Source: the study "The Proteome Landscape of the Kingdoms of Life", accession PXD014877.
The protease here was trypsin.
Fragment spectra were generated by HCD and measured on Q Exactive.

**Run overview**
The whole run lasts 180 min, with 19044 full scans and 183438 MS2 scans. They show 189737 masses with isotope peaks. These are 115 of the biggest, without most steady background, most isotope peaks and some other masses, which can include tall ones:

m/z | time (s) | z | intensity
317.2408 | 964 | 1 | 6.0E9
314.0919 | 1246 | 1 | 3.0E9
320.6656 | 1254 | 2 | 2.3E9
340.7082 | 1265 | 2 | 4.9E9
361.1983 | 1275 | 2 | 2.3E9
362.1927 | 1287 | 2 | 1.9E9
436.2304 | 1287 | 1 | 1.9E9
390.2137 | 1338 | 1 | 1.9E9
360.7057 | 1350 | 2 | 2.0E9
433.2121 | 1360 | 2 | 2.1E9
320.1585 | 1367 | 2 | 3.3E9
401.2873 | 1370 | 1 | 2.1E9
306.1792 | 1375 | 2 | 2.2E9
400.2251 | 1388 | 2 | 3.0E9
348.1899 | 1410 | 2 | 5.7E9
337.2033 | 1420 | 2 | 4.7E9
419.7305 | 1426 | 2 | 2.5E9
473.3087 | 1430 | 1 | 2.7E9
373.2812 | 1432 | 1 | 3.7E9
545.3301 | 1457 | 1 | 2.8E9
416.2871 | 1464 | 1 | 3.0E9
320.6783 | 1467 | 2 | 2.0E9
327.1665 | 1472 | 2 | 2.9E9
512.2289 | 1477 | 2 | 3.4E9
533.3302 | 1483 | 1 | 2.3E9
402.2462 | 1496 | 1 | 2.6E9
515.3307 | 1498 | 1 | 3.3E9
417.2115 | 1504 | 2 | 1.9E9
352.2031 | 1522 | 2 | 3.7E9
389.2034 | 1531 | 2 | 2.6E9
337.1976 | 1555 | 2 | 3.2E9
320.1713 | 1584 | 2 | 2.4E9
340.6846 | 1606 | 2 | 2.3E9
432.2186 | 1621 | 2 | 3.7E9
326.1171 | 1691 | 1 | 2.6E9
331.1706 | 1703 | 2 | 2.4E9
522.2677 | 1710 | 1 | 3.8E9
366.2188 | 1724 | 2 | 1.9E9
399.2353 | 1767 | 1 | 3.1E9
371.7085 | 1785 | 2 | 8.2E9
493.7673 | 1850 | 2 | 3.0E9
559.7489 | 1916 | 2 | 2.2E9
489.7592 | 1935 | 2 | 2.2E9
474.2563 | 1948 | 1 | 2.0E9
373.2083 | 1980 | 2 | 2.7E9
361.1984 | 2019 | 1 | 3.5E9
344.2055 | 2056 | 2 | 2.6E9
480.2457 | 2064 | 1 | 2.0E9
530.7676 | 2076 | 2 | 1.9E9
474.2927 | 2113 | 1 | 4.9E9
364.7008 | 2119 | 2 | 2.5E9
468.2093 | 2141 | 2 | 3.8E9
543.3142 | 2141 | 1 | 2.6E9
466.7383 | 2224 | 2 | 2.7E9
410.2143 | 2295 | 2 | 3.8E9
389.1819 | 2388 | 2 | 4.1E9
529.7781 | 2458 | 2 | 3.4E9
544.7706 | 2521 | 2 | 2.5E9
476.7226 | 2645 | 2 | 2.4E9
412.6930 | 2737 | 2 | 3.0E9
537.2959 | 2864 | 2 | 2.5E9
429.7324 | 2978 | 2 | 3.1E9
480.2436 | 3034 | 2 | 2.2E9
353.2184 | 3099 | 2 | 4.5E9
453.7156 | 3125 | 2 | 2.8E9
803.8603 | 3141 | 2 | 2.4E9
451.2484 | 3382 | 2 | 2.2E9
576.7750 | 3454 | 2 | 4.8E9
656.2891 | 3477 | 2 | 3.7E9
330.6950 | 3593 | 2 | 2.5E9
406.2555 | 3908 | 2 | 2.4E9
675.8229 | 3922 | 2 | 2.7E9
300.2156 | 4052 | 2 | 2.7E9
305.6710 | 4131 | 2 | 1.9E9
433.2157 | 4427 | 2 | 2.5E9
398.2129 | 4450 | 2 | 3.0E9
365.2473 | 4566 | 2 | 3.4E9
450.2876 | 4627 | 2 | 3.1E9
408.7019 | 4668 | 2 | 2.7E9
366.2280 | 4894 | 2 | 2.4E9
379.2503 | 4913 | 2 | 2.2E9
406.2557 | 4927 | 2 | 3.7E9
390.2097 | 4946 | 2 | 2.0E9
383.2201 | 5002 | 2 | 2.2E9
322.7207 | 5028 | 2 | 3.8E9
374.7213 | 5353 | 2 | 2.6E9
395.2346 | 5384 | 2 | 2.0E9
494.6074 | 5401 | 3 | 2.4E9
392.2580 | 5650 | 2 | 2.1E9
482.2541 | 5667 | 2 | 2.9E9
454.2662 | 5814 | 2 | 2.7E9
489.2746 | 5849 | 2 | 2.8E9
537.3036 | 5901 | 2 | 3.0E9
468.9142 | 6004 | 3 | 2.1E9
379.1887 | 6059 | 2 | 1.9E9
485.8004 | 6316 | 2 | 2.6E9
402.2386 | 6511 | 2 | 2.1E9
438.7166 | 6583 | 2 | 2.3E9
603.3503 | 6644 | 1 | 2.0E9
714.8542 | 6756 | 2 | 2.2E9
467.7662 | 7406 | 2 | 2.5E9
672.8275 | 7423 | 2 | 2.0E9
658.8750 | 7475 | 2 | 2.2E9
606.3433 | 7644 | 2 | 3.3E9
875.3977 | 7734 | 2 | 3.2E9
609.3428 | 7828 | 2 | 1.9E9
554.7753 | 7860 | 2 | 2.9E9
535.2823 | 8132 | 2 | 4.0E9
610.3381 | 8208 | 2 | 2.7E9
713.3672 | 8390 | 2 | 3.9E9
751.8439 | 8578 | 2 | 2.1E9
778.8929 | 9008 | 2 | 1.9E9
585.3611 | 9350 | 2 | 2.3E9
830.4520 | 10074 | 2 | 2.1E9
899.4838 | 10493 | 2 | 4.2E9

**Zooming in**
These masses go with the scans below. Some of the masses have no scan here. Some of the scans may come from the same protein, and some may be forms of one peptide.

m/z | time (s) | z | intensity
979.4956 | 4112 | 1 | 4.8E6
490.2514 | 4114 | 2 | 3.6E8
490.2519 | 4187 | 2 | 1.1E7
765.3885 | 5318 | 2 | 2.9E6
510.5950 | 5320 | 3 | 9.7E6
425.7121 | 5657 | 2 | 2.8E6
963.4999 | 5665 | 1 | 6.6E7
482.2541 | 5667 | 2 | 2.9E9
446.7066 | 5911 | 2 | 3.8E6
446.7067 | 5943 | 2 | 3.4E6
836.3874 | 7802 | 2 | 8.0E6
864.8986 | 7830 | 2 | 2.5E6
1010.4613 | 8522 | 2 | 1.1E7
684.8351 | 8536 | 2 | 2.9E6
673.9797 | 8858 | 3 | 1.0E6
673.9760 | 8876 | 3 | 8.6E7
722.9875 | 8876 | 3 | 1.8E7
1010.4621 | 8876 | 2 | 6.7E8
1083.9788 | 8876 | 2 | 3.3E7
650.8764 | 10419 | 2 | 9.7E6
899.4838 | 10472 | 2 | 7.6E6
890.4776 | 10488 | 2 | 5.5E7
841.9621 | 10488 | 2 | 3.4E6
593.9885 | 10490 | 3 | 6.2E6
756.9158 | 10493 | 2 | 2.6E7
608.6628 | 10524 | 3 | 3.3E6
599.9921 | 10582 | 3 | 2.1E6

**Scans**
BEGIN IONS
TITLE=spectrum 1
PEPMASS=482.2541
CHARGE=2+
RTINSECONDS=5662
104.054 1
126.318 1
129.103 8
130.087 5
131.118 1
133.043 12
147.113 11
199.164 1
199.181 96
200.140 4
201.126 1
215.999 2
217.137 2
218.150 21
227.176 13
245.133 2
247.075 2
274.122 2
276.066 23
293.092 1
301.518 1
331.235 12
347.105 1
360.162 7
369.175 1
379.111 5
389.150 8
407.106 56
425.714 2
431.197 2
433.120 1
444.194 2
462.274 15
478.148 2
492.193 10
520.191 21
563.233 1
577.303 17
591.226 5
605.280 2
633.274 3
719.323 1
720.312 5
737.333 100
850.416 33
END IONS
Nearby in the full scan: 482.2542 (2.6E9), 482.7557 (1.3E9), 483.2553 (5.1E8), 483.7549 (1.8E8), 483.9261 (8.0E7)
Interpretation: LLC[Carbamidomethyl]DMIAK, 99%
Peak assignments: 104.054: imm M, 129.103: y1-H2O, 130.087: y1-NH3, 133.043: imm C(cam), 147.113: y1, 199.181: a2, 200.140: y2-H2O, 201.126: y2-NH3, 217.137: internal MI-CO, 218.150: y2, 227.176: b2, 245.133: internal MI, 247.075: internal DM, 274.122: internal LC[Carbamidomethyl], 276.066: internal C[Carbamidomethyl]D, 331.235: y3, 360.162: y6-H2O++, 389.150: internal LC[Carbamidomethyl]D, 407.106: internal C[Carbamidomethyl]DM, 425.714: y7++, 431.197: internal DMIA, 462.274: y4, 520.191: internal LC[Carbamidomethyl]DM, 577.303: y5, 605.280: a5, 633.274: b5, 719.323: y6-H2O, 720.312: y6-NH3, 737.333: y6, 850.416: y7

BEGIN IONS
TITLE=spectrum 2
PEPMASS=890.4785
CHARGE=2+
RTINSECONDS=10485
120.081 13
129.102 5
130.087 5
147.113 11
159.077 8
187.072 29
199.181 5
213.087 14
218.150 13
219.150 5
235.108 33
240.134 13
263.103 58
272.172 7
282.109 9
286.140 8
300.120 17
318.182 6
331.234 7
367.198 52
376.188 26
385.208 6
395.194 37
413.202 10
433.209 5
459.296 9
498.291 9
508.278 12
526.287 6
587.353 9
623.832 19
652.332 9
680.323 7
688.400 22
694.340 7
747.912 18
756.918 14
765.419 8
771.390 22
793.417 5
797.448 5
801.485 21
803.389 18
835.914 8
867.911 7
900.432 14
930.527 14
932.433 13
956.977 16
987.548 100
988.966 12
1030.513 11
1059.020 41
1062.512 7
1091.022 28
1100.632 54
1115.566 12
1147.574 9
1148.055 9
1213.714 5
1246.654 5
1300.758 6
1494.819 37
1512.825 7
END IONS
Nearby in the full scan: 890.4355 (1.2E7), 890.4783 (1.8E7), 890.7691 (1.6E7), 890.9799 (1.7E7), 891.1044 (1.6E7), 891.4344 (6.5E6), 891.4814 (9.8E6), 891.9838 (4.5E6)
Interpretation: DAVPD[Dehydrated]SLLGELTQQLAK, 85%
Peak assignments: 129.102: y1-H2O, 130.087: y1-NH3, 147.113: y1, 159.077: a2, 187.072: b2, 218.150: y2, 282.109: internal PD[Dehydrated]S, 286.140: b3, 331.234: y3, 395.194: internal PD[Dehydrated]SL, 459.296: y4, 508.278: internal PD[Dehydrated]SLL, 587.353: y5, 652.332: a7, 680.323: b7, 688.400: y6, 747.912: y14++, 765.419: a8, 793.417: b8, 797.448: y15++, 801.485: y7, 930.527: y8, 987.548: y9, 1100.632: y10, 1213.714: y11, 1300.758: y12, 1494.819: y14

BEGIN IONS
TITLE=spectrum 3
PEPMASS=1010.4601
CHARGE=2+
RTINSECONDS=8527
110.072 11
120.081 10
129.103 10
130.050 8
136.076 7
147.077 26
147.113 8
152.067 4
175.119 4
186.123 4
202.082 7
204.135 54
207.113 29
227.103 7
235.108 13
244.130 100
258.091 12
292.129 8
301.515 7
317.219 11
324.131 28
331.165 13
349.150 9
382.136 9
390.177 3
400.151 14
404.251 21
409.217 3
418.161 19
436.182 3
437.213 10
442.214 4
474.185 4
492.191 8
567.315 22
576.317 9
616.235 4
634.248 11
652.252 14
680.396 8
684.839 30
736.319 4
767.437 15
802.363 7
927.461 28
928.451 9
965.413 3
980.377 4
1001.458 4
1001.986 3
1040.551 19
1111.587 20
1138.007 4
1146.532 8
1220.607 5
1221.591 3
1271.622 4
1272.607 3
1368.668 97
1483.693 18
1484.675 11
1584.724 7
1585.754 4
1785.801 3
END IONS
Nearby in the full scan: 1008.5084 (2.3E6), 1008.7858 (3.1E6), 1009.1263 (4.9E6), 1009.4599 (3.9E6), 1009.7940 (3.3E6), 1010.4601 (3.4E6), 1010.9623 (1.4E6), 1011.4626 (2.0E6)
Interpretation: SFGGSTDPC[Carbamidomethyl]ALC[Carbamidomethyl]SLYSIGK, 99%
Peak assignments: 120.081: imm F, 129.103: y1-H2O, 136.076: imm Y, 147.113: y1, 186.123: y2-H2O, 202.082: internal GGS, 204.135: y2, 207.113: a2, 235.108: b2, 258.091: internal PC[Carbamidomethyl], 292.129: b3, 317.219: y3, 349.150: b4, 404.251: y4, 436.182: b5, 442.214: internal PC[Carbamidomethyl]AL, 567.315: y5, 634.248: b7-H2O, 652.252: b7, 680.396: y6, 684.839: y12++, 767.437: y7, 927.461: y8, 980.377: b10, 1001.458: precursor-H2O++, 1040.551: y9, 1111.587: y10, 1271.622: y11, 1368.668: y12, 1483.693: y13, 1584.724: y14, 1785.801: y17

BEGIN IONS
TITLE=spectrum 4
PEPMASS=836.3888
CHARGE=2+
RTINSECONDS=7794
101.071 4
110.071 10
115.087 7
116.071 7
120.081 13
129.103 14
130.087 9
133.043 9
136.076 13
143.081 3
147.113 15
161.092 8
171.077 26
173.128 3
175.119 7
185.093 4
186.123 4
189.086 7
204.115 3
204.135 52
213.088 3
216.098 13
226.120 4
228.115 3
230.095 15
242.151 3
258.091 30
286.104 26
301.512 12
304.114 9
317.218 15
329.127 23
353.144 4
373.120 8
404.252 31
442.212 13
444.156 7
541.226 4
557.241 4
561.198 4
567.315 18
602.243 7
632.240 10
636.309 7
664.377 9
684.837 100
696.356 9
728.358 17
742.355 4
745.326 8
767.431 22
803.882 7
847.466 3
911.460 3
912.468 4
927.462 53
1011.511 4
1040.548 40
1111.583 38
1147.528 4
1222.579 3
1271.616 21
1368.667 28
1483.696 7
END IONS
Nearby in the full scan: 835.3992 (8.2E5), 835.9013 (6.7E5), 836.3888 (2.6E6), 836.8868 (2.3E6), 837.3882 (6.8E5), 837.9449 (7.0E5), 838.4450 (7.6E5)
Against scan 3, this peptide measures about 348.14 Da lighter. Recurring here: that scan's y7, y8, y9, y10, y11, y12, y12++ and y13. Shifted by that mass: scan 3's b7 to 304.114 (b3 here), b10 to 632.240 (b6 here).
Interpretation: STDPC[Carbamidomethyl]ALC[Carbamidomethyl]SLYSIGK, 99%
Peak assignments: 129.103: y1-H2O, 130.087: y1-NH3, 133.043: imm C(cam), 136.076: imm Y, 147.113: y1, 161.092: a2, 171.077: b2-H2O, 185.093: internal DP-CO, 186.123: y2-H2O, 189.086: b2, 204.135: y2, 213.088: internal DP, 230.095: internal PC[Carbamidomethyl]-CO, 258.091: internal PC[Carbamidomethyl], 286.104: b3-H2O, 304.114: b3, 317.218: y3, 329.127: internal PC[Carbamidomethyl]A, 373.120: internal DPC[Carbamidomethyl], 404.252: y4, 442.212: internal PC[Carbamidomethyl]AL, 444.156: internal DPC[Carbamidomethyl]A, 561.198: b5, 567.315: y5, 602.243: internal PC[Carbamidomethyl]ALC[Carbamidomethyl], 632.240: b6, 636.309: y11++, 684.837: y12++, 742.355: y13++, 745.326: b7, 767.431: y7, 927.462: y8, 1040.548: y9, 1111.583: y10, 1271.616: y11, 1368.667: y12, 1483.696: y13

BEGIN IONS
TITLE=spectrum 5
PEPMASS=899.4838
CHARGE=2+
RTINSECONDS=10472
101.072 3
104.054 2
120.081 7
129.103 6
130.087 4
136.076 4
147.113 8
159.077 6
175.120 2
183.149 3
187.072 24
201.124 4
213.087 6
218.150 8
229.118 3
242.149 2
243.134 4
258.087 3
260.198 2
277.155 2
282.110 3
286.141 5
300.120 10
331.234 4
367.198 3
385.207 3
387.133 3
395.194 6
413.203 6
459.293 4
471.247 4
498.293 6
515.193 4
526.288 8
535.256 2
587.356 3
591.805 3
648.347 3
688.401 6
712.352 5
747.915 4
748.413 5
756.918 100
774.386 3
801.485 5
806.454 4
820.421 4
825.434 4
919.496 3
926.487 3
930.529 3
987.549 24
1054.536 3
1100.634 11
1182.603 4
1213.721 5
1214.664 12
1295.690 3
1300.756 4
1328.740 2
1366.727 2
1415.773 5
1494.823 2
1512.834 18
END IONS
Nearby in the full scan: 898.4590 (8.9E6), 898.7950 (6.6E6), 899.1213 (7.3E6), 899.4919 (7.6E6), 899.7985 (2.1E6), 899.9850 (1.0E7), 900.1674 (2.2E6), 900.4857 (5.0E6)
Against scan 2, this peptide measures about 18.01 Da heavier. Recurring here: scan 2's y5, y6, y7, y8, y9, y10, y11 and y12. Shifted by that mass, divided by the ion's charge: scan 2's y14 to 1512.834, y14++ to 756.918, y15++ to 806.454.
Interpretation: DAVPDSLLGELTQQLAK, 99%
Peak assignments: 101.072: imm Q, 129.103: y1-H2O, 130.087: y1-NH3, 147.113: y1, 159.077: a2, 187.072: b2, 201.124: y2-NH3, 213.087: internal PD, 218.150: y2, 242.149: internal QL, 243.134: internal EL, 282.110: internal PDS-H2O, 286.141: b3, 300.120: internal PDS, 331.234: y3, 413.203: internal PDSL, 459.293: y4, 526.288: internal PDSLL, 587.356: y5, 688.401: y6, 747.915: y14-H2O++, 748.413: y14-H2O++ iso1, 756.918: y14++, 801.485: y7, 806.454: y15++, 930.529: y8, 987.549: y9, 1100.634: y10, 1213.721: y11, 1300.756: y12, 1415.773: y13, 1494.823: y14-H2O, 1512.834: y14

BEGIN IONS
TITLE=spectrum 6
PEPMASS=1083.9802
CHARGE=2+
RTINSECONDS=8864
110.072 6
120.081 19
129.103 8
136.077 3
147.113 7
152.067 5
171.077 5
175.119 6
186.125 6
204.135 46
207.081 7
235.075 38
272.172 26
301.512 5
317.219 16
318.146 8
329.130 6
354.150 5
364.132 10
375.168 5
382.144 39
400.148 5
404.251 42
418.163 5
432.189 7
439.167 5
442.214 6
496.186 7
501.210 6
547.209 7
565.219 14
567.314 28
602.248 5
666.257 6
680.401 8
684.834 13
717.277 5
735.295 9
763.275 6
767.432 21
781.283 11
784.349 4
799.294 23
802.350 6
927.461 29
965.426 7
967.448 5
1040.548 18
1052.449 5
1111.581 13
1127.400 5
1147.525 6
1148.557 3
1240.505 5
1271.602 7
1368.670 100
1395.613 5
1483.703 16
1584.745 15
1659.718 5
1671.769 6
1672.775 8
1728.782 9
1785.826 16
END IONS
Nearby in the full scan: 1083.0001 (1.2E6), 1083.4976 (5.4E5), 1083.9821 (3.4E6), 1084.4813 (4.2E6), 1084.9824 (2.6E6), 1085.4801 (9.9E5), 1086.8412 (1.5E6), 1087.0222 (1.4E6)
Relative to scan 3, the neutral mass is about 147.04 Da heavier. The peaks in common include scan 3's y9, y10, y11, y12, y12++, y13, y14 and y17. Shifted by that mass: that scan's b2 to 382.144 (b3 here), b3 to 439.167 (b4 here), b4 to 496.186 (b5 here), b7 to 799.294 (b8 here).
Interpretation: M[Oxidation]SFGGSTDPC[Carbamidomethyl]ALC[Carbamidomethyl]SLYSIGK, 99%
Peak assignments: 120.081: imm F, 129.103: y1-H2O, 136.077: imm Y, 147.113: y1, 171.077: b2-CH4SO, 186.125: y2-H2O, 204.135: y2, 207.081: a2, 235.075: b2, 317.219: y3, 318.146: b3-CH4SO, 329.130: internal PC[Carbamidomethyl]A, 354.150: a3, 364.132: b3-H2O, 375.168: b4-CH4SO, 382.144: b3, 404.251: y4, 432.189: b5-CH4SO, 439.167: b4, 442.214: internal PC[Carbamidomethyl]AL, 496.186: b5, 567.314: y5, 602.248: internal PC[Carbamidomethyl]ALC[Carbamidomethyl], 666.257: b7-H2O, 680.401: y6, 684.834: y12++, 735.295: b8-CH4SO, 767.432: y7, 781.283: b8-H2O, 799.294: b8, 927.461: y8, 1040.548: y9, 1111.581: y10, 1240.505: b12, 1271.602: y11, 1368.670: y12, 1483.703: y13, 1584.745: y14, 1671.769: y15, 1672.775: y15 iso1, 1728.782: y16, 1785.826: y17

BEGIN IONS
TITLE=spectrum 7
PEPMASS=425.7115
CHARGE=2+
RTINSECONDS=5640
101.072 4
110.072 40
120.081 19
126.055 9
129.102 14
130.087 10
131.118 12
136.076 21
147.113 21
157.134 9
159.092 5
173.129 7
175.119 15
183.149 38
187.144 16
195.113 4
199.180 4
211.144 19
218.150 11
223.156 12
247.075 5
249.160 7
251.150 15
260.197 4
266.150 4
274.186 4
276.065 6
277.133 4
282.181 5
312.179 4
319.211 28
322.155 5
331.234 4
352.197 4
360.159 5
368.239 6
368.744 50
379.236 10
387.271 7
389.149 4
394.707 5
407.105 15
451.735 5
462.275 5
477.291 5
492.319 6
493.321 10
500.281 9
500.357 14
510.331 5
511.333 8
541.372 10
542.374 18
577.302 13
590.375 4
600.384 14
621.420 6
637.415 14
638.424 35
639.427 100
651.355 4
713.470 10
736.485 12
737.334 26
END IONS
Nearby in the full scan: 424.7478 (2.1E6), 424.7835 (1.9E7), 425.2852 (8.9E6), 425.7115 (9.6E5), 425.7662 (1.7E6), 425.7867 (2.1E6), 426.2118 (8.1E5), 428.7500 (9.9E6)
Against scan 1, this peptide measures about 113.09 Da lighter. Recurring here: that scan's y1, y2, y3, y4, y5 and y6.
Interpretation: LC[Carbamidomethyl]DMIAK, 90%
Peak assignments: 129.102: y1-H2O, 130.087: y1-NH3, 147.113: y1, 218.150: y2, 331.234: y3, 389.149: b3, 462.275: y4, 577.302: y5, 737.334: y6

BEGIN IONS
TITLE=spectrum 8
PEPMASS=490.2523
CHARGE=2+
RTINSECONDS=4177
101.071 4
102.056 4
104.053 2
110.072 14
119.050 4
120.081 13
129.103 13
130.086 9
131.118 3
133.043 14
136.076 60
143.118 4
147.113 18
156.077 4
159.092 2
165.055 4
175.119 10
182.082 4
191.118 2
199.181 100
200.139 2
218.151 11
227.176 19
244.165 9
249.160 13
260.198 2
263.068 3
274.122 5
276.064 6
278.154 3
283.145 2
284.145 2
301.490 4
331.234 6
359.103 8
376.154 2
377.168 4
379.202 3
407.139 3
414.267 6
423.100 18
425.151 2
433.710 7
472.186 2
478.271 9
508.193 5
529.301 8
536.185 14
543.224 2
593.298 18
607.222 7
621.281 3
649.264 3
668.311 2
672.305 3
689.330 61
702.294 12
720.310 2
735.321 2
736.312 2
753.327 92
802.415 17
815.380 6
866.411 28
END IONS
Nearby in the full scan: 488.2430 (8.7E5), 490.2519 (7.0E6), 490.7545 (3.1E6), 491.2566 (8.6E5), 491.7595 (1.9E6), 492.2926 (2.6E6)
Against scan 1, the neutral mass is about 16.00 Da heavier. Recurring here: scan 1's b2, y1, y2 and y3. Moved by the same mass: scan 1's b5 to 649.264, y4 to 478.271, y5 to 593.298, y6 to 753.327, y7 to 866.411.
Interpretation: LLC[Carbamidomethyl]DM[Oxidation]IAK, 99%
Peak assignments: 104.053: imm M, 129.103: y1-H2O, 130.086: y1-NH3, 133.043: imm C(cam), 147.113: y1, 199.181: a2, 200.139: y2-H2O, 218.151: y2, 227.176: b2, 263.068: internal DM[Oxidation], 274.122: internal LC[Carbamidomethyl], 276.064: internal C[Carbamidomethyl]D, 331.234: y3, 376.154: internal DM[Oxidation]I, 377.168: y6++, 423.100: internal C[Carbamidomethyl]DM[Oxidation], 433.710: y7++, 478.271: y4, 529.301: y5-CH4SO, 536.185: internal LC[Carbamidomethyl]DM[Oxidation], 593.298: y5, 649.264: b5, 689.330: y6-CH4SO, 735.321: y6-H2O, 753.327: y6, 802.415: y7-CH4SO, 815.380: b7-H2O, 866.411: y7

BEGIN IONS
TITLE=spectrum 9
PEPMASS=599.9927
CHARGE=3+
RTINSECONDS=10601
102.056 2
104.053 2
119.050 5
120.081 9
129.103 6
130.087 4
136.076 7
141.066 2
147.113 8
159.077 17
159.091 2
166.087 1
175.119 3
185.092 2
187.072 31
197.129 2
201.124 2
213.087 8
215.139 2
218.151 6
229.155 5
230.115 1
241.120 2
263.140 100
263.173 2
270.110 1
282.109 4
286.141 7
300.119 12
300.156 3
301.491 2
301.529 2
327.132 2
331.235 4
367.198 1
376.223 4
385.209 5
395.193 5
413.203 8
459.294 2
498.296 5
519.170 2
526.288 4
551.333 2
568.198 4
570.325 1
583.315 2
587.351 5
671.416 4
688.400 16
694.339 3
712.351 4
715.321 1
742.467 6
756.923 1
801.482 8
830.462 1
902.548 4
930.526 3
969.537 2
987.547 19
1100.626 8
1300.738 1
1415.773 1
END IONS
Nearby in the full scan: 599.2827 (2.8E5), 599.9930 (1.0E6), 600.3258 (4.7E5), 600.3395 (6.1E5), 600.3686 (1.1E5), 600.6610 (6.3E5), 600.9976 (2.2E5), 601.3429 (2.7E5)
The same neutral mass as scan 5, at another charge, but 2 min later. The peaks in common include scan 5's y6, y7, y8, y9, y10, y12, y13 and y14++.
Interpretation: DAVPDSLLGELTQQLAK, 99%
Peak assignments: 102.056: imm E, 129.103: y1-H2O, 130.087: y1-NH3, 147.113: y1, 159.077: a2, 187.072: b2, 201.124: y2-NH3, 218.151: y2, 282.109: internal PDS-H2O, 286.141: b3, 300.119: internal PDS, 300.156: internal LGE, 331.235: y3, 413.203: internal PDSL, 459.294: y4, 526.288: internal PDSLL, 570.325: y5-NH3, 587.351: y5, 688.400: y6, 756.923: y14++, 801.482: y7, 930.526: y8, 969.537: y9-H2O, 987.547: y9, 1100.626: y10, 1300.738: y12, 1415.773: y13

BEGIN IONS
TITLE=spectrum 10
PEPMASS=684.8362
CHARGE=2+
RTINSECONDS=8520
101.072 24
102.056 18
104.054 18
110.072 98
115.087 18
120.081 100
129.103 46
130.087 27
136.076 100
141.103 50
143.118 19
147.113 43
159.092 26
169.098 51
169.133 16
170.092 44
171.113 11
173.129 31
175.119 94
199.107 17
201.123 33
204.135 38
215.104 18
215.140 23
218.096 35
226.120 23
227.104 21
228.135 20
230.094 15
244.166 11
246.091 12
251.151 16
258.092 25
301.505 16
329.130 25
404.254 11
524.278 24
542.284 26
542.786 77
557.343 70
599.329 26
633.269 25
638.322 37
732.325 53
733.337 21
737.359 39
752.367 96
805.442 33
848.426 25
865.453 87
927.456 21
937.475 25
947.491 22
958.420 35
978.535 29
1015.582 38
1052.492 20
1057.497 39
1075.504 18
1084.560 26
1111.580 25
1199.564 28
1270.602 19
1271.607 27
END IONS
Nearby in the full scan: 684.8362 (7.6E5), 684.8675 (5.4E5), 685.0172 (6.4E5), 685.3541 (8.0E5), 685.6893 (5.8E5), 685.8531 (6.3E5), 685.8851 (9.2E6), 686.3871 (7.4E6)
Against scan 4, the neutral mass is about 303.11 Da lighter. Recurring here: scan 4's y1, y2, y4, y8, y10 and y11. Shifted by that mass: that scan's b5 to 258.092 (b2 here), b6 to 329.130 (b3 here).
Interpretation: PC[Carbamidomethyl]ALC[Carbamidomethyl]SLYSIGK, 90%
Peak assignments: 129.103: y1-H2O, 130.087: y1-NH3, 136.076: imm Y, 147.113: y1, 204.135: y2, 230.094: a2, 258.092: b2, 329.130: b3, 404.254: y4, 927.456: y8, 1111.580: y10, 1271.607: y11

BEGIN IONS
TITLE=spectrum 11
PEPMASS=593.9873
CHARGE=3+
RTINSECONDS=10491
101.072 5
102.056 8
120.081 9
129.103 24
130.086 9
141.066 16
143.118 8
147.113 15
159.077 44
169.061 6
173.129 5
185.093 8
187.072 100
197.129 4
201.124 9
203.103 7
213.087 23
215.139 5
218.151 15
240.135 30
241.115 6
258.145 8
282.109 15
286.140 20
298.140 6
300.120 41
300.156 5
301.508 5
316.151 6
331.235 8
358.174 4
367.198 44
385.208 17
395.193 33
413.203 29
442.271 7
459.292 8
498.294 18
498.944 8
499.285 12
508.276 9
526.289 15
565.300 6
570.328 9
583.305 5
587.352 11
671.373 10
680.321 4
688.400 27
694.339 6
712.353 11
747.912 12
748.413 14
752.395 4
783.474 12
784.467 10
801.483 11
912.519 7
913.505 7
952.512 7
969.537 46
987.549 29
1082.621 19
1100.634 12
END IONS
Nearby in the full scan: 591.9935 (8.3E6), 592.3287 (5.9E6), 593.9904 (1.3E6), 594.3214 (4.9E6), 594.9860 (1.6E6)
Interpretation: none found

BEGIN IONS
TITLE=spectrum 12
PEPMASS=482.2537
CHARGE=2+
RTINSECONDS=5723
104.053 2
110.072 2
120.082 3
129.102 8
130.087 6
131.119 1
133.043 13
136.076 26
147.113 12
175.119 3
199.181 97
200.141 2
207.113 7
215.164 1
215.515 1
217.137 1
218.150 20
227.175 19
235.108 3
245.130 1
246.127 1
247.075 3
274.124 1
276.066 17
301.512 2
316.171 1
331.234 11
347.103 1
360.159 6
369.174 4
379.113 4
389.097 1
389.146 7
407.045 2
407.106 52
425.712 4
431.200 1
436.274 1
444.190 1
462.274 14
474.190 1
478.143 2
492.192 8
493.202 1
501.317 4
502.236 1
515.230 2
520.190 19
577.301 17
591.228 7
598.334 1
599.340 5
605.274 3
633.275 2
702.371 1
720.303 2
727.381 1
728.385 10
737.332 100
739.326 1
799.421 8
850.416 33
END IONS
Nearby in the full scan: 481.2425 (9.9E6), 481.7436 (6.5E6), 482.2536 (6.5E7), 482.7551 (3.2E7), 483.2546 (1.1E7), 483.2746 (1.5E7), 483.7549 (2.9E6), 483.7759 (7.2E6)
Same precursor as scan 1. Recurring here: scan 1's y1, y2, y3, y4, y5, y6, y7 and y7++.
Interpretation: LLC[Carbamidomethyl]DMIAK, 99%
Peak assignments: 104.053: imm M, 129.102: y1-H2O, 130.087: y1-NH3, 133.043: imm C(cam), 147.113: y1, 199.181: a2, 200.141: y2-H2O, 217.137: internal MI-CO, 218.150: y2, 227.175: b2, 245.130: internal MI, 246.127: internal LC[Carbamidomethyl]-CO, 247.075: internal DM, 274.124: internal LC[Carbamidomethyl], 276.066: internal C[Carbamidomethyl]D, 316.171: internal MIA, 331.234: y3, 360.159: internal DMI, 389.146: internal LC[Carbamidomethyl]D, 407.106: internal C[Carbamidomethyl]DM, 425.712: y7++, 431.200: internal DMIA, 462.274: y4, 502.236: b4, 520.190: internal LC[Carbamidomethyl]DM, 577.301: y5, 633.275: b5, 720.303: y6-NH3, 737.332: y6, 850.416: y7

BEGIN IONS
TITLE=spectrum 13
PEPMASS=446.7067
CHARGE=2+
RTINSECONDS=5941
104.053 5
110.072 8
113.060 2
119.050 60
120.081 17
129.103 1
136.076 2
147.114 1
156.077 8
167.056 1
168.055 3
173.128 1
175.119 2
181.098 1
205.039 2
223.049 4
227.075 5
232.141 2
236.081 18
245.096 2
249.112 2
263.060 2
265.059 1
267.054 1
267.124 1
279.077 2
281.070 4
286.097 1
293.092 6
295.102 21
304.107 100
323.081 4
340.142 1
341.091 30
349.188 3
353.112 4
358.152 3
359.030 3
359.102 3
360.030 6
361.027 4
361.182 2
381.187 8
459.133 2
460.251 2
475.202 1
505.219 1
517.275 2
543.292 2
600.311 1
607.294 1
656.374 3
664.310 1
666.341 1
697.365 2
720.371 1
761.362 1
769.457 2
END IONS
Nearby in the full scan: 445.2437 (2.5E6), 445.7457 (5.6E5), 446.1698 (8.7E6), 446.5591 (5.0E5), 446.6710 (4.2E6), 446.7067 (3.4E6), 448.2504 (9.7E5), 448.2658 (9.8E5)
Interpretation: MPM[Oxidation]FTIH, 65%
Peak assignments: 104.053: imm M, 110.072: imm H, 120.081: imm F, 156.077: y1, 349.188: y6-CH4SO++, 381.187: y6++, 517.275: y4, 600.311: y5-CH4SO, 664.310: y5, 697.365: y6-CH4SO, 761.362: y6

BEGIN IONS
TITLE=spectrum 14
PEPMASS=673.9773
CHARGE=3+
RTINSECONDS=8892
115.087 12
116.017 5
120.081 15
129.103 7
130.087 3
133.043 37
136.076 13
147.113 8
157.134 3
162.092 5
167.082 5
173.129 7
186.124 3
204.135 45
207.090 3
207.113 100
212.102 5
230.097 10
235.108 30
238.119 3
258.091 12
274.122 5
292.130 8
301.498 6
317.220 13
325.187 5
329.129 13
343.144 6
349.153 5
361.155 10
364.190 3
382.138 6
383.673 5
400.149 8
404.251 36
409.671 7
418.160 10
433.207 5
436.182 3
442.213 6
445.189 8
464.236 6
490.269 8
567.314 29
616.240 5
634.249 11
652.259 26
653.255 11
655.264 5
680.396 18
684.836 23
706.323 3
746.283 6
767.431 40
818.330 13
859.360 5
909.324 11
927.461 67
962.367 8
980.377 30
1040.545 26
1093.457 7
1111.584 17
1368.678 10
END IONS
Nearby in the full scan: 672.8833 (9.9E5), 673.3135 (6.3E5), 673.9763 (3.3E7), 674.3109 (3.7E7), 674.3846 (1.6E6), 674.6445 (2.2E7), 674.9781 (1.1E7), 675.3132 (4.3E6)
The same neutral mass as scan 3, in a different charge state, but 6 min later. Shared peaks include scan 3's y5, y6, y7, y8, y9, y10, y12 and y12++.
Interpretation: SFGGSTDPC[Carbamidomethyl]ALC[Carbamidomethyl]SLYSIGK, 99%
Peak assignments: 120.081: imm F, 129.103: y1-H2O, 130.087: y1-NH3, 133.043: imm C(cam), 136.076: imm Y, 147.113: y1, 186.124: y2-H2O, 204.135: y2, 207.113: a2, 230.097: internal PC[Carbamidomethyl]-CO, 235.108: b2, 258.091: internal PC[Carbamidomethyl], 274.122: b3-H2O, 292.130: b3, 317.220: y3, 329.129: internal PC[Carbamidomethyl]A, 343.144: internal LC[Carbamidomethyl]S-H2O, 349.153: b4, 361.155: internal LC[Carbamidomethyl]S, 364.190: internal SLY, 404.251: y4, 436.182: b5, 442.213: internal PC[Carbamidomethyl]AL, 464.236: y8++, 567.314: y5, 634.249: b7-H2O, 652.259: b7, 680.396: y6, 684.836: y12++, 767.431: y7, 927.461: y8, 962.367: b10-H2O, 980.377: b10, 1040.545: y9, 1093.457: b11, 1111.584: y10, 1368.678: y12

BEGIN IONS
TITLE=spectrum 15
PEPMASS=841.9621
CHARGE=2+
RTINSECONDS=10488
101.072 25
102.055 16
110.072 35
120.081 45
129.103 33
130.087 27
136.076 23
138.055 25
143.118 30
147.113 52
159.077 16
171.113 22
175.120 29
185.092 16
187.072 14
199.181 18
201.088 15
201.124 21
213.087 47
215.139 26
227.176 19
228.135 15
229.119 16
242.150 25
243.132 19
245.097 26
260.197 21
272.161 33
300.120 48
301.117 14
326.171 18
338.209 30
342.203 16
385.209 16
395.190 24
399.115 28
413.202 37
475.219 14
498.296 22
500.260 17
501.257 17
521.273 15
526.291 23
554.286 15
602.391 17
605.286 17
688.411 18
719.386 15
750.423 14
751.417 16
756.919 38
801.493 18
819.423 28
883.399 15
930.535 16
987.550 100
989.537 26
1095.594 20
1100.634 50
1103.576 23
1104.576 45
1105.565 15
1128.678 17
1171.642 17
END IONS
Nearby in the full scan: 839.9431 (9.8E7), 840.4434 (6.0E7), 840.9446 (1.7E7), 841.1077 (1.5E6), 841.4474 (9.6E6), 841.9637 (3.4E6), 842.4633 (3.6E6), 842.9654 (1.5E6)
Against scan 5, the neutral mass is about 115.04 Da lighter. The peaks in common include scan 5's y1, y7, y8, y9, y10 and y14++.
Interpretation: AVPDSLLGELTQQLAK, 85%
Peak assignments: 101.072: imm Q, 102.055: imm E, 129.103: y1-H2O, 130.087: y1-NH3, 143.118: a2, 147.113: y1, 171.113: b2, 201.124: y2-NH3, 300.120: internal PDS, 413.202: internal PDSL, 526.291: internal PDSLL, 756.919: y14++, 801.493: y7, 930.535: y8, 987.550: y9, 1100.634: y10

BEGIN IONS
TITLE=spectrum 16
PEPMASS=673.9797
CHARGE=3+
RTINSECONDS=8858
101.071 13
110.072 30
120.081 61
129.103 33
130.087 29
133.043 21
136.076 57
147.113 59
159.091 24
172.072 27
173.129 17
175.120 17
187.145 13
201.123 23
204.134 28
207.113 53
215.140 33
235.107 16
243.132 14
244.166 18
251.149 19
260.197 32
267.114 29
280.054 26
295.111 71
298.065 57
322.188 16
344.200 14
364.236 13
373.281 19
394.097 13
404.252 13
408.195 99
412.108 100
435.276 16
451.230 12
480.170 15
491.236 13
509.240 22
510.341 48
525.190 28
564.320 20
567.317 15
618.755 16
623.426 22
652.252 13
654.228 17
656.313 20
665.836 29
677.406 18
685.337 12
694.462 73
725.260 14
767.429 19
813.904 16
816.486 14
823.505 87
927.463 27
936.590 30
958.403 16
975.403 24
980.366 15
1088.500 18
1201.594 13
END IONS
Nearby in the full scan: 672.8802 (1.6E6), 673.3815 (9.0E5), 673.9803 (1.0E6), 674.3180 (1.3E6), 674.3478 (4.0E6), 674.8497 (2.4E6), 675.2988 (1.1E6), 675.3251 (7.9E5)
Same precursor as scan 14. Shared peaks include that scan's b7, b10, y1, y2, y4, y5, y7 and y8.
Interpretation: SFGGSTDPC[Carbamidomethyl]ALC[Carbamidomethyl]SLYSIGK, 99%
Peak assignments: 120.081: imm F, 129.103: y1-H2O, 130.087: y1-NH3, 133.043: imm C(cam), 136.076: imm Y, 147.113: y1, 204.134: y2, 207.113: a2, 235.107: b2, 404.252: y4, 567.317: y5, 652.252: b7, 767.429: y7, 927.463: y8, 980.366: b10

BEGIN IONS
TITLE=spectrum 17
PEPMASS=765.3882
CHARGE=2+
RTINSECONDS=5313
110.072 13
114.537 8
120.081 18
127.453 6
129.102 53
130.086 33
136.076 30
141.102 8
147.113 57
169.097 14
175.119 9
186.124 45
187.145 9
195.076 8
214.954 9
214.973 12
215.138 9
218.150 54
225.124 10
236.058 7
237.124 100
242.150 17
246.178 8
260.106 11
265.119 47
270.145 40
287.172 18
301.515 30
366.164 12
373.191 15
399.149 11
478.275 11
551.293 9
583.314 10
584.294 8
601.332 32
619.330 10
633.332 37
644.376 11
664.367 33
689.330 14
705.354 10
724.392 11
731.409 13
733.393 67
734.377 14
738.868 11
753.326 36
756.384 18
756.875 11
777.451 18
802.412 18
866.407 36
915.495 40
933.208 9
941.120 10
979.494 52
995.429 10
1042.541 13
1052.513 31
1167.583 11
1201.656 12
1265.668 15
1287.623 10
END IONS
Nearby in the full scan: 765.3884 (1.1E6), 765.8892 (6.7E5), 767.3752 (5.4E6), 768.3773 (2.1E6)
Compared with scan 8, this peptide measures about 550.27 Da heavier. The peaks in common include scan 8's y1, y2, y4, y6 and y7. Shifted by that mass: that scan's b2 to 777.451 (b6 here).
Interpretation: TYTK[Carbamidomethyl]LLC[Carbamidomethyl]DM[Oxidation]IAK, 90%
Peak assignments: 129.102: y1-H2O, 130.086: y1-NH3, 136.076: imm Y, 147.113: y1, 218.150: y2, 237.124: a2, 265.119: b2, 287.172: internal TK[Carbamidomethyl], 366.164: b3, 478.275: y4, 551.293: b4, 601.332: y10-CH4SO++, 633.332: y10++, 664.367: b5, 689.330: y6-CH4SO, 733.393: precursor-CH4SO++, 753.326: y6, 756.384: precursor-H2O++, 756.875: precursor-NH3++, 777.451: b6, 802.412: y7-CH4SO, 866.407: y7, 915.495: y8-CH4SO, 979.494: y8, 1052.513: b8, 1201.656: y10-CH4SO, 1265.668: y10

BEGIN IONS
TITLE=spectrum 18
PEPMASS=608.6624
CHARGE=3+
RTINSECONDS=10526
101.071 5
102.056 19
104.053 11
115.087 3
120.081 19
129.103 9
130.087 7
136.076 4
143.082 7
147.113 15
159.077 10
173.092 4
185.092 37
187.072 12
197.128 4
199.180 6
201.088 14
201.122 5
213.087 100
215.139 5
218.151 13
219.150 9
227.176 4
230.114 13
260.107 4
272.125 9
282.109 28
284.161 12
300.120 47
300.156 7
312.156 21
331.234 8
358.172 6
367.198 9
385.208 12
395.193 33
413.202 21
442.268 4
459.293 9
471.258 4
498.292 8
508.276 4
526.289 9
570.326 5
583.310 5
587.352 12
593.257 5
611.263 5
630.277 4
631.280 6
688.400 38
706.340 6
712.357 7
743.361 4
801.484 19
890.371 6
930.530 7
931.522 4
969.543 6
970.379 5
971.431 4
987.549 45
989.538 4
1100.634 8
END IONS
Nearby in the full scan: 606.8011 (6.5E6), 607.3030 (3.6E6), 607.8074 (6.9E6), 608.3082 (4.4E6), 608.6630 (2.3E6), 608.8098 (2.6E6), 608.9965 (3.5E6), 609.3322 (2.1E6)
Relative to scan 9, this peptide measures about 26.01 Da heavier. Recurring here: that scan's y3, y4, y5, y6, y7, y8, y9 and y10. Shifted by that mass: that scan's b2 to 213.087, b3 to 312.156.
Interpretation: [Delta:H(2)C(2)]-DAVPDSLLGELTQQLAK, 85%
Peak assignments: 101.071: imm Q, 102.056: imm E, 129.103: y1-H2O, 130.087: y1-NH3, 147.113: y1, 159.077: internal GE-CO, 185.092: a2, 187.072: internal GE, 197.128: internal VP, 199.180: internal LL-CO, 201.122: y2-NH3, 213.087: b2, 215.139: internal LT, 218.151: y2, 227.176: internal LL, 230.114: internal TQ, 282.109: internal PDS-H2O, 284.161: a3, 300.120: internal PDS, 300.156: internal LGE, 312.156: b3, 331.234: y3, 358.172: internal TQQ, 413.202: internal PDSL, 442.268: y4-NH3, 459.293: y4, 471.258: internal LTQQ, 526.289: internal PDSLL, 570.326: y5-NH3, 583.310: internal PDSLLG, 587.352: y5, 593.257: b6-H2O, 611.263: b6, 688.400: y6, 706.340: b7-H2O, 801.484: y7, 930.530: y8, 969.543: y9-H2O, 987.549: y9, 1100.634: y10

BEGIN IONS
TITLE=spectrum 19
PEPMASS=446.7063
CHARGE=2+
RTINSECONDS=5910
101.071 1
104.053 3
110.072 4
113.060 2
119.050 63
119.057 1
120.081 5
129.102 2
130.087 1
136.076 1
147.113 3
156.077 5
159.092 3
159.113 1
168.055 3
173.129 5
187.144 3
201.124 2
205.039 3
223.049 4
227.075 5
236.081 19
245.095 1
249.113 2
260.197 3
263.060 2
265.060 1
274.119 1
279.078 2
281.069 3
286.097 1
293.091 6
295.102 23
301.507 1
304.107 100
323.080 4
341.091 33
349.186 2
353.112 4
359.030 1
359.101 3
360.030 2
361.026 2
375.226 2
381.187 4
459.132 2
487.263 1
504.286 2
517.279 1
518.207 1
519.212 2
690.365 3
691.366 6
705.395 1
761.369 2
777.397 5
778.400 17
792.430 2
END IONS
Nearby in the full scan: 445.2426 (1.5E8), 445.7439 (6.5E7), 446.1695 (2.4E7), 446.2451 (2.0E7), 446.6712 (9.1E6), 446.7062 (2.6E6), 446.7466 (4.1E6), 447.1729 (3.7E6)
Interpretation: none found

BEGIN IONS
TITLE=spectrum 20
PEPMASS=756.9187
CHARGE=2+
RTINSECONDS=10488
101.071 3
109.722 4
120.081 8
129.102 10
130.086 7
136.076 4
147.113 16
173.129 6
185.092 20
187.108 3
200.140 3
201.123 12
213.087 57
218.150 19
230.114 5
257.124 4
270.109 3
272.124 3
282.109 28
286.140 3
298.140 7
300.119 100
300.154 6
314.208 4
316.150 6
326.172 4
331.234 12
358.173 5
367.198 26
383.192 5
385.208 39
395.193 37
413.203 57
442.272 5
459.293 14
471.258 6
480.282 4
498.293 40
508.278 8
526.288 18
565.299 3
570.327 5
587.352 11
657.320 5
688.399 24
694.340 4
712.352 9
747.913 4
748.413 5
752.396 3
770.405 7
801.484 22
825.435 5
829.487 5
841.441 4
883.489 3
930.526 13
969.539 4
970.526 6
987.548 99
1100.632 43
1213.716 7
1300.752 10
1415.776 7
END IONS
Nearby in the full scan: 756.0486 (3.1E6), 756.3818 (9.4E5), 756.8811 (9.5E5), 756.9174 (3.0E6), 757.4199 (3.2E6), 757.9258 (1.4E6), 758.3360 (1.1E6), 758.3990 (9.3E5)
Relative to scan 15, this peptide measures about 170.09 Da lighter. Shared peaks include scan 15's y1, y7, y8, y9 and y10.
Interpretation: PDSLLGELTQQLAK, 99%
Peak assignments: 101.071: imm Q, 129.102: y1-H2O, 130.086: y1-NH3, 147.113: y1, 185.092: a2, 200.140: y2-H2O, 201.123: y2-NH3, 213.087: b2, 218.150: y2, 230.114: internal TQ, 257.124: internal QQ, 272.124: a3, 282.109: b3-H2O, 298.140: internal DSL-H2O, 300.119: b3, 300.154: internal LGE, 314.208: y3-NH3, 316.150: internal DSL, 331.234: y3, 358.173: internal TQQ, 385.208: a4, 395.193: b4-H2O, 413.203: b4, 459.293: y4, 471.258: internal LTQQ, 498.293: a5, 508.278: b5-H2O, 526.288: b5, 565.299: b6-H2O, 570.327: y5-NH3, 587.352: y5, 688.399: y6, 694.340: b7-H2O, 712.352: b7, 747.913: precursor-H2O++, 748.413: precursor-H2O++ iso1, 801.484: y7, 825.435: b8, 930.526: y8, 969.539: y9-H2O, 970.526: y9-NH3, 987.548: y9, 1100.632: y10, 1213.716: y11, 1300.752: y12, 1415.776: y13

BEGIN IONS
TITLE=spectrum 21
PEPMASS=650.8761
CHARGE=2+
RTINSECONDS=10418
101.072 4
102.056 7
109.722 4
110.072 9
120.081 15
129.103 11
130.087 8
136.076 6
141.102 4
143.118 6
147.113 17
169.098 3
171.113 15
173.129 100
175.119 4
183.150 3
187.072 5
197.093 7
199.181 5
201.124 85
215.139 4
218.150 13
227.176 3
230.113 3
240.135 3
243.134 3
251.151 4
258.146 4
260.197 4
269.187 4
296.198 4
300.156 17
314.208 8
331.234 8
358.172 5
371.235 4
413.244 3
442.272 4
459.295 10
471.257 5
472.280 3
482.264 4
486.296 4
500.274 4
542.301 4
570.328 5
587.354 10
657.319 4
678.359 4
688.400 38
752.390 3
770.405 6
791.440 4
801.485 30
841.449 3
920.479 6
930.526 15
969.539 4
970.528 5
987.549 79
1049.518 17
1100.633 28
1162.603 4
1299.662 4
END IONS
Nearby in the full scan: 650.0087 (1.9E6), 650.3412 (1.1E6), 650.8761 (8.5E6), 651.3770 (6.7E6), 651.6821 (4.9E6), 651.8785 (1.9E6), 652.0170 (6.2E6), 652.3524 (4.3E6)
Against scan 20, the neutral mass is about 212.09 Da lighter. Shared peaks include scan 20's y3, y4, y5, y6, y7, y8, y9 and y10. Shifted by that mass: scan 20's b4 to 201.124 (b2 here), b5 to 314.208 (b3 here), b7 to 500.274 (b5 here).
Interpretation: SLLGELTQQLAK, 99%
Peak assignments: 101.072: imm Q, 102.056: imm E, 129.103: y1-H2O, 130.087: y1-NH3, 143.118: internal LG-CO, 147.113: y1, 171.113: internal LG, 173.129: a2, 187.072: internal GE, 199.181: internal LL-CO, 201.124: b2, 215.139: internal LT, 218.150: y2, 227.176: internal LL, 230.113: internal TQ, 243.134: internal EL, 296.198: b3-H2O, 300.156: internal LGE, 314.208: b3, 331.234: y3, 358.172: internal TQQ, 413.244: internal LLGE, 459.295: y4, 471.257: internal LTQQ, 472.280: a5, 482.264: b5-H2O, 500.274: b5, 570.328: y5-NH3, 587.354: y5, 688.400: y6, 801.485: y7, 930.526: y8, 969.539: y9-H2O, 970.528: b9, 987.549: y9, 1100.633: y10

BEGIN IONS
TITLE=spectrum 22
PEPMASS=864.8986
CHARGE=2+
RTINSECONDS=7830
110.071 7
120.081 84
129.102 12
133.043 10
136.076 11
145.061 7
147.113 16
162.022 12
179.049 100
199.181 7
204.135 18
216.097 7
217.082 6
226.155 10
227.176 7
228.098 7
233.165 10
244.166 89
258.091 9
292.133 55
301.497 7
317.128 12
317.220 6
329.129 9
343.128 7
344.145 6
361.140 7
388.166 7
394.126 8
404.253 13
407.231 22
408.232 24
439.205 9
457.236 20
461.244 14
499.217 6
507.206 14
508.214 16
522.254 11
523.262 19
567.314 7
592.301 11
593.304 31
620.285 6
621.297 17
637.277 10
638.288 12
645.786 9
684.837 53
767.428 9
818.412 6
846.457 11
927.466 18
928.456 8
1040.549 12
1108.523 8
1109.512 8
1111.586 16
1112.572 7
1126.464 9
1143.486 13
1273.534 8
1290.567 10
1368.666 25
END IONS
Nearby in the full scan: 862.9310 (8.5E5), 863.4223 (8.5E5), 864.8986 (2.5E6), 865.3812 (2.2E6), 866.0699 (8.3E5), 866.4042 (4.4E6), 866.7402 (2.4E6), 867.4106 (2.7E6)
Relative to scan 4, the neutral mass is about 57.02 Da heavier. Shared peaks include scan 4's y4, y5, y7, y8, y9, y10, y12 and y12++. Moved by the same mass: that scan's b3 to 361.140 (b4 here).
Interpretation: GSTDPC[Carbamidomethyl]ALC[Carbamidomethyl]SLYSIGK, 99%
Peak assignments: 129.102: y1-H2O, 133.043: imm C(cam), 136.076: imm Y, 145.061: b2, 147.113: y1, 204.135: y2, 228.098: b3-H2O, 317.220: y3, 329.129: internal PC[Carbamidomethyl]A, 343.128: b4-H2O, 361.140: b4, 404.253: y4, 567.314: y5, 684.837: y12++, 767.428: y7, 927.466: y8, 1040.549: y9, 1111.586: y10, 1368.666: y12

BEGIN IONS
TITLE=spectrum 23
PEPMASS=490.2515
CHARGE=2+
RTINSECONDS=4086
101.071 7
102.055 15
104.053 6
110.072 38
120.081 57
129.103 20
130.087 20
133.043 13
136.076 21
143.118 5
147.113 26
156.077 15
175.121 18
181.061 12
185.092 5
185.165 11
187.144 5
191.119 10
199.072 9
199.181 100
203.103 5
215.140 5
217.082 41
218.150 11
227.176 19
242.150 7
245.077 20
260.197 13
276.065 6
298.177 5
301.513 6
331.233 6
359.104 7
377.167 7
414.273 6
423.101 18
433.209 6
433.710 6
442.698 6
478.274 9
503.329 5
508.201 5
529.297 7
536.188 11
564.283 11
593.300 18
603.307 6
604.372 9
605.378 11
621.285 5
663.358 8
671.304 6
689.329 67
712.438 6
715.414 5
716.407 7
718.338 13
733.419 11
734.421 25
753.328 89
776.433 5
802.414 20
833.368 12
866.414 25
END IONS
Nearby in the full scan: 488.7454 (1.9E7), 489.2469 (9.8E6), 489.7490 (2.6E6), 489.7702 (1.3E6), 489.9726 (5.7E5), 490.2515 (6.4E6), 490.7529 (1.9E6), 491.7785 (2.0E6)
Same precursor as scan 8, but 2 min earlier. The peaks in common include that scan's y2, y3, y4, y5, y6, y6++, y7 and y7++.
Interpretation: LLC[Carbamidomethyl]DM[Oxidation]IAK, 99%
Peak assignments: 104.053: imm M, 129.103: y1-H2O, 130.087: y1-NH3, 133.043: imm C(cam), 147.113: y1, 199.181: a2, 218.150: y2, 227.176: b2, 331.233: y3, 377.167: y6++, 414.273: y4-CH4SO, 423.101: internal C[Carbamidomethyl]DM[Oxidation], 433.710: y7++, 478.274: y4, 529.297: y5-CH4SO, 536.188: internal LC[Carbamidomethyl]DM[Oxidation], 593.300: y5, 689.329: y6-CH4SO, 753.328: y6, 802.414: y7-CH4SO, 866.414: y7

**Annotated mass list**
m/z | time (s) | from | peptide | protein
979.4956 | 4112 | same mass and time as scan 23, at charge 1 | LLC[Carbamidomethyl]DM[Oxidation]IAK | MIF
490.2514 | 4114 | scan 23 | LLC[Carbamidomethyl]DM[Oxidation]IAK | MIF
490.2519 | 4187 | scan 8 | LLC[Carbamidomethyl]DM[Oxidation]IAK | MIF
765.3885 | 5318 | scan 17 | TYTK[Carbamidomethyl]LLC[Carbamidomethyl]DM[Oxidation]IAK | MIF
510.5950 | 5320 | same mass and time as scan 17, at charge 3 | TYTK[Carbamidomethyl]LLC[Carbamidomethyl]DM[Oxidation]IAK | MIF
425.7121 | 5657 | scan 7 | LC[Carbamidomethyl]DMIAK | MIF
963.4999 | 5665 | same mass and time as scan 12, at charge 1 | LLC[Carbamidomethyl]DMIAK | MIF
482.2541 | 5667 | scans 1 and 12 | LLC[Carbamidomethyl]DMIAK | MIF
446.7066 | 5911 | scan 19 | unlabelled | -
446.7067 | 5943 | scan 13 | MPM[Oxidation]FTIH (uncertain) | MIF, if the peptide is right
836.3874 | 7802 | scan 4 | STDPC[Carbamidomethyl]ALC[Carbamidomethyl]SLYSIGK | MIF
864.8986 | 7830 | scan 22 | GSTDPC[Carbamidomethyl]ALC[Carbamidomethyl]SLYSIGK | MIF
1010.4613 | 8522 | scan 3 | SFGGSTDPC[Carbamidomethyl]ALC[Carbamidomethyl]SLYSIGK | MIF
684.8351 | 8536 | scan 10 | PC[Carbamidomethyl]ALC[Carbamidomethyl]SLYSIGK | MIF
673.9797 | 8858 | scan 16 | SFGGSTDPC[Carbamidomethyl]ALC[Carbamidomethyl]SLYSIGK | MIF
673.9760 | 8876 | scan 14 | SFGGSTDPC[Carbamidomethyl]ALC[Carbamidomethyl]SLYSIGK | MIF
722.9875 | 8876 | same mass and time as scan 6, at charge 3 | M[Oxidation]SFGGSTDPC[Carbamidomethyl]ALC[Carbamidomethyl]SLYSIGK | MIF
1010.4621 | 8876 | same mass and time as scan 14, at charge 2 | SFGGSTDPC[Carbamidomethyl]ALC[Carbamidomethyl]SLYSIGK | MIF
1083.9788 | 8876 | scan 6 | M[Oxidation]SFGGSTDPC[Carbamidomethyl]ALC[Carbamidomethyl]SLYSIGK | MIF
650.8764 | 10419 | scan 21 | SLLGELTQQLAK | MIF
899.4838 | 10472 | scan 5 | DAVPDSLLGELTQQLAK | MIF
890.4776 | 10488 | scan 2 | DAVPD[Dehydrated]SLLGELTQQLAK | MIF
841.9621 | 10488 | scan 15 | AVPDSLLGELTQQLAK | MIF
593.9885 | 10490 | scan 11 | unlabelled | -
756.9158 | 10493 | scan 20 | PDSLLGELTQQLAK | MIF
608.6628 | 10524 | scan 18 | [Delta:H(2)C(2)]-DAVPDSLLGELTQQLAK | MIF
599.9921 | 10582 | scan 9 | DAVPDSLLGELTQQLAK | MIF

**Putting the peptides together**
- Scans 1, 2, 3, 4, 5, 6, 7, 8, 9, 10, 12, 14, 15, 16, 17, 18, 20, 21, 22 and 23: 12 peptides of Macrophage migration inhibitory factor (MIF, Q02960). These scans cover residues 13-29, 48-67 and 75-86 of its 115 residues. Scan 13 may belong here too.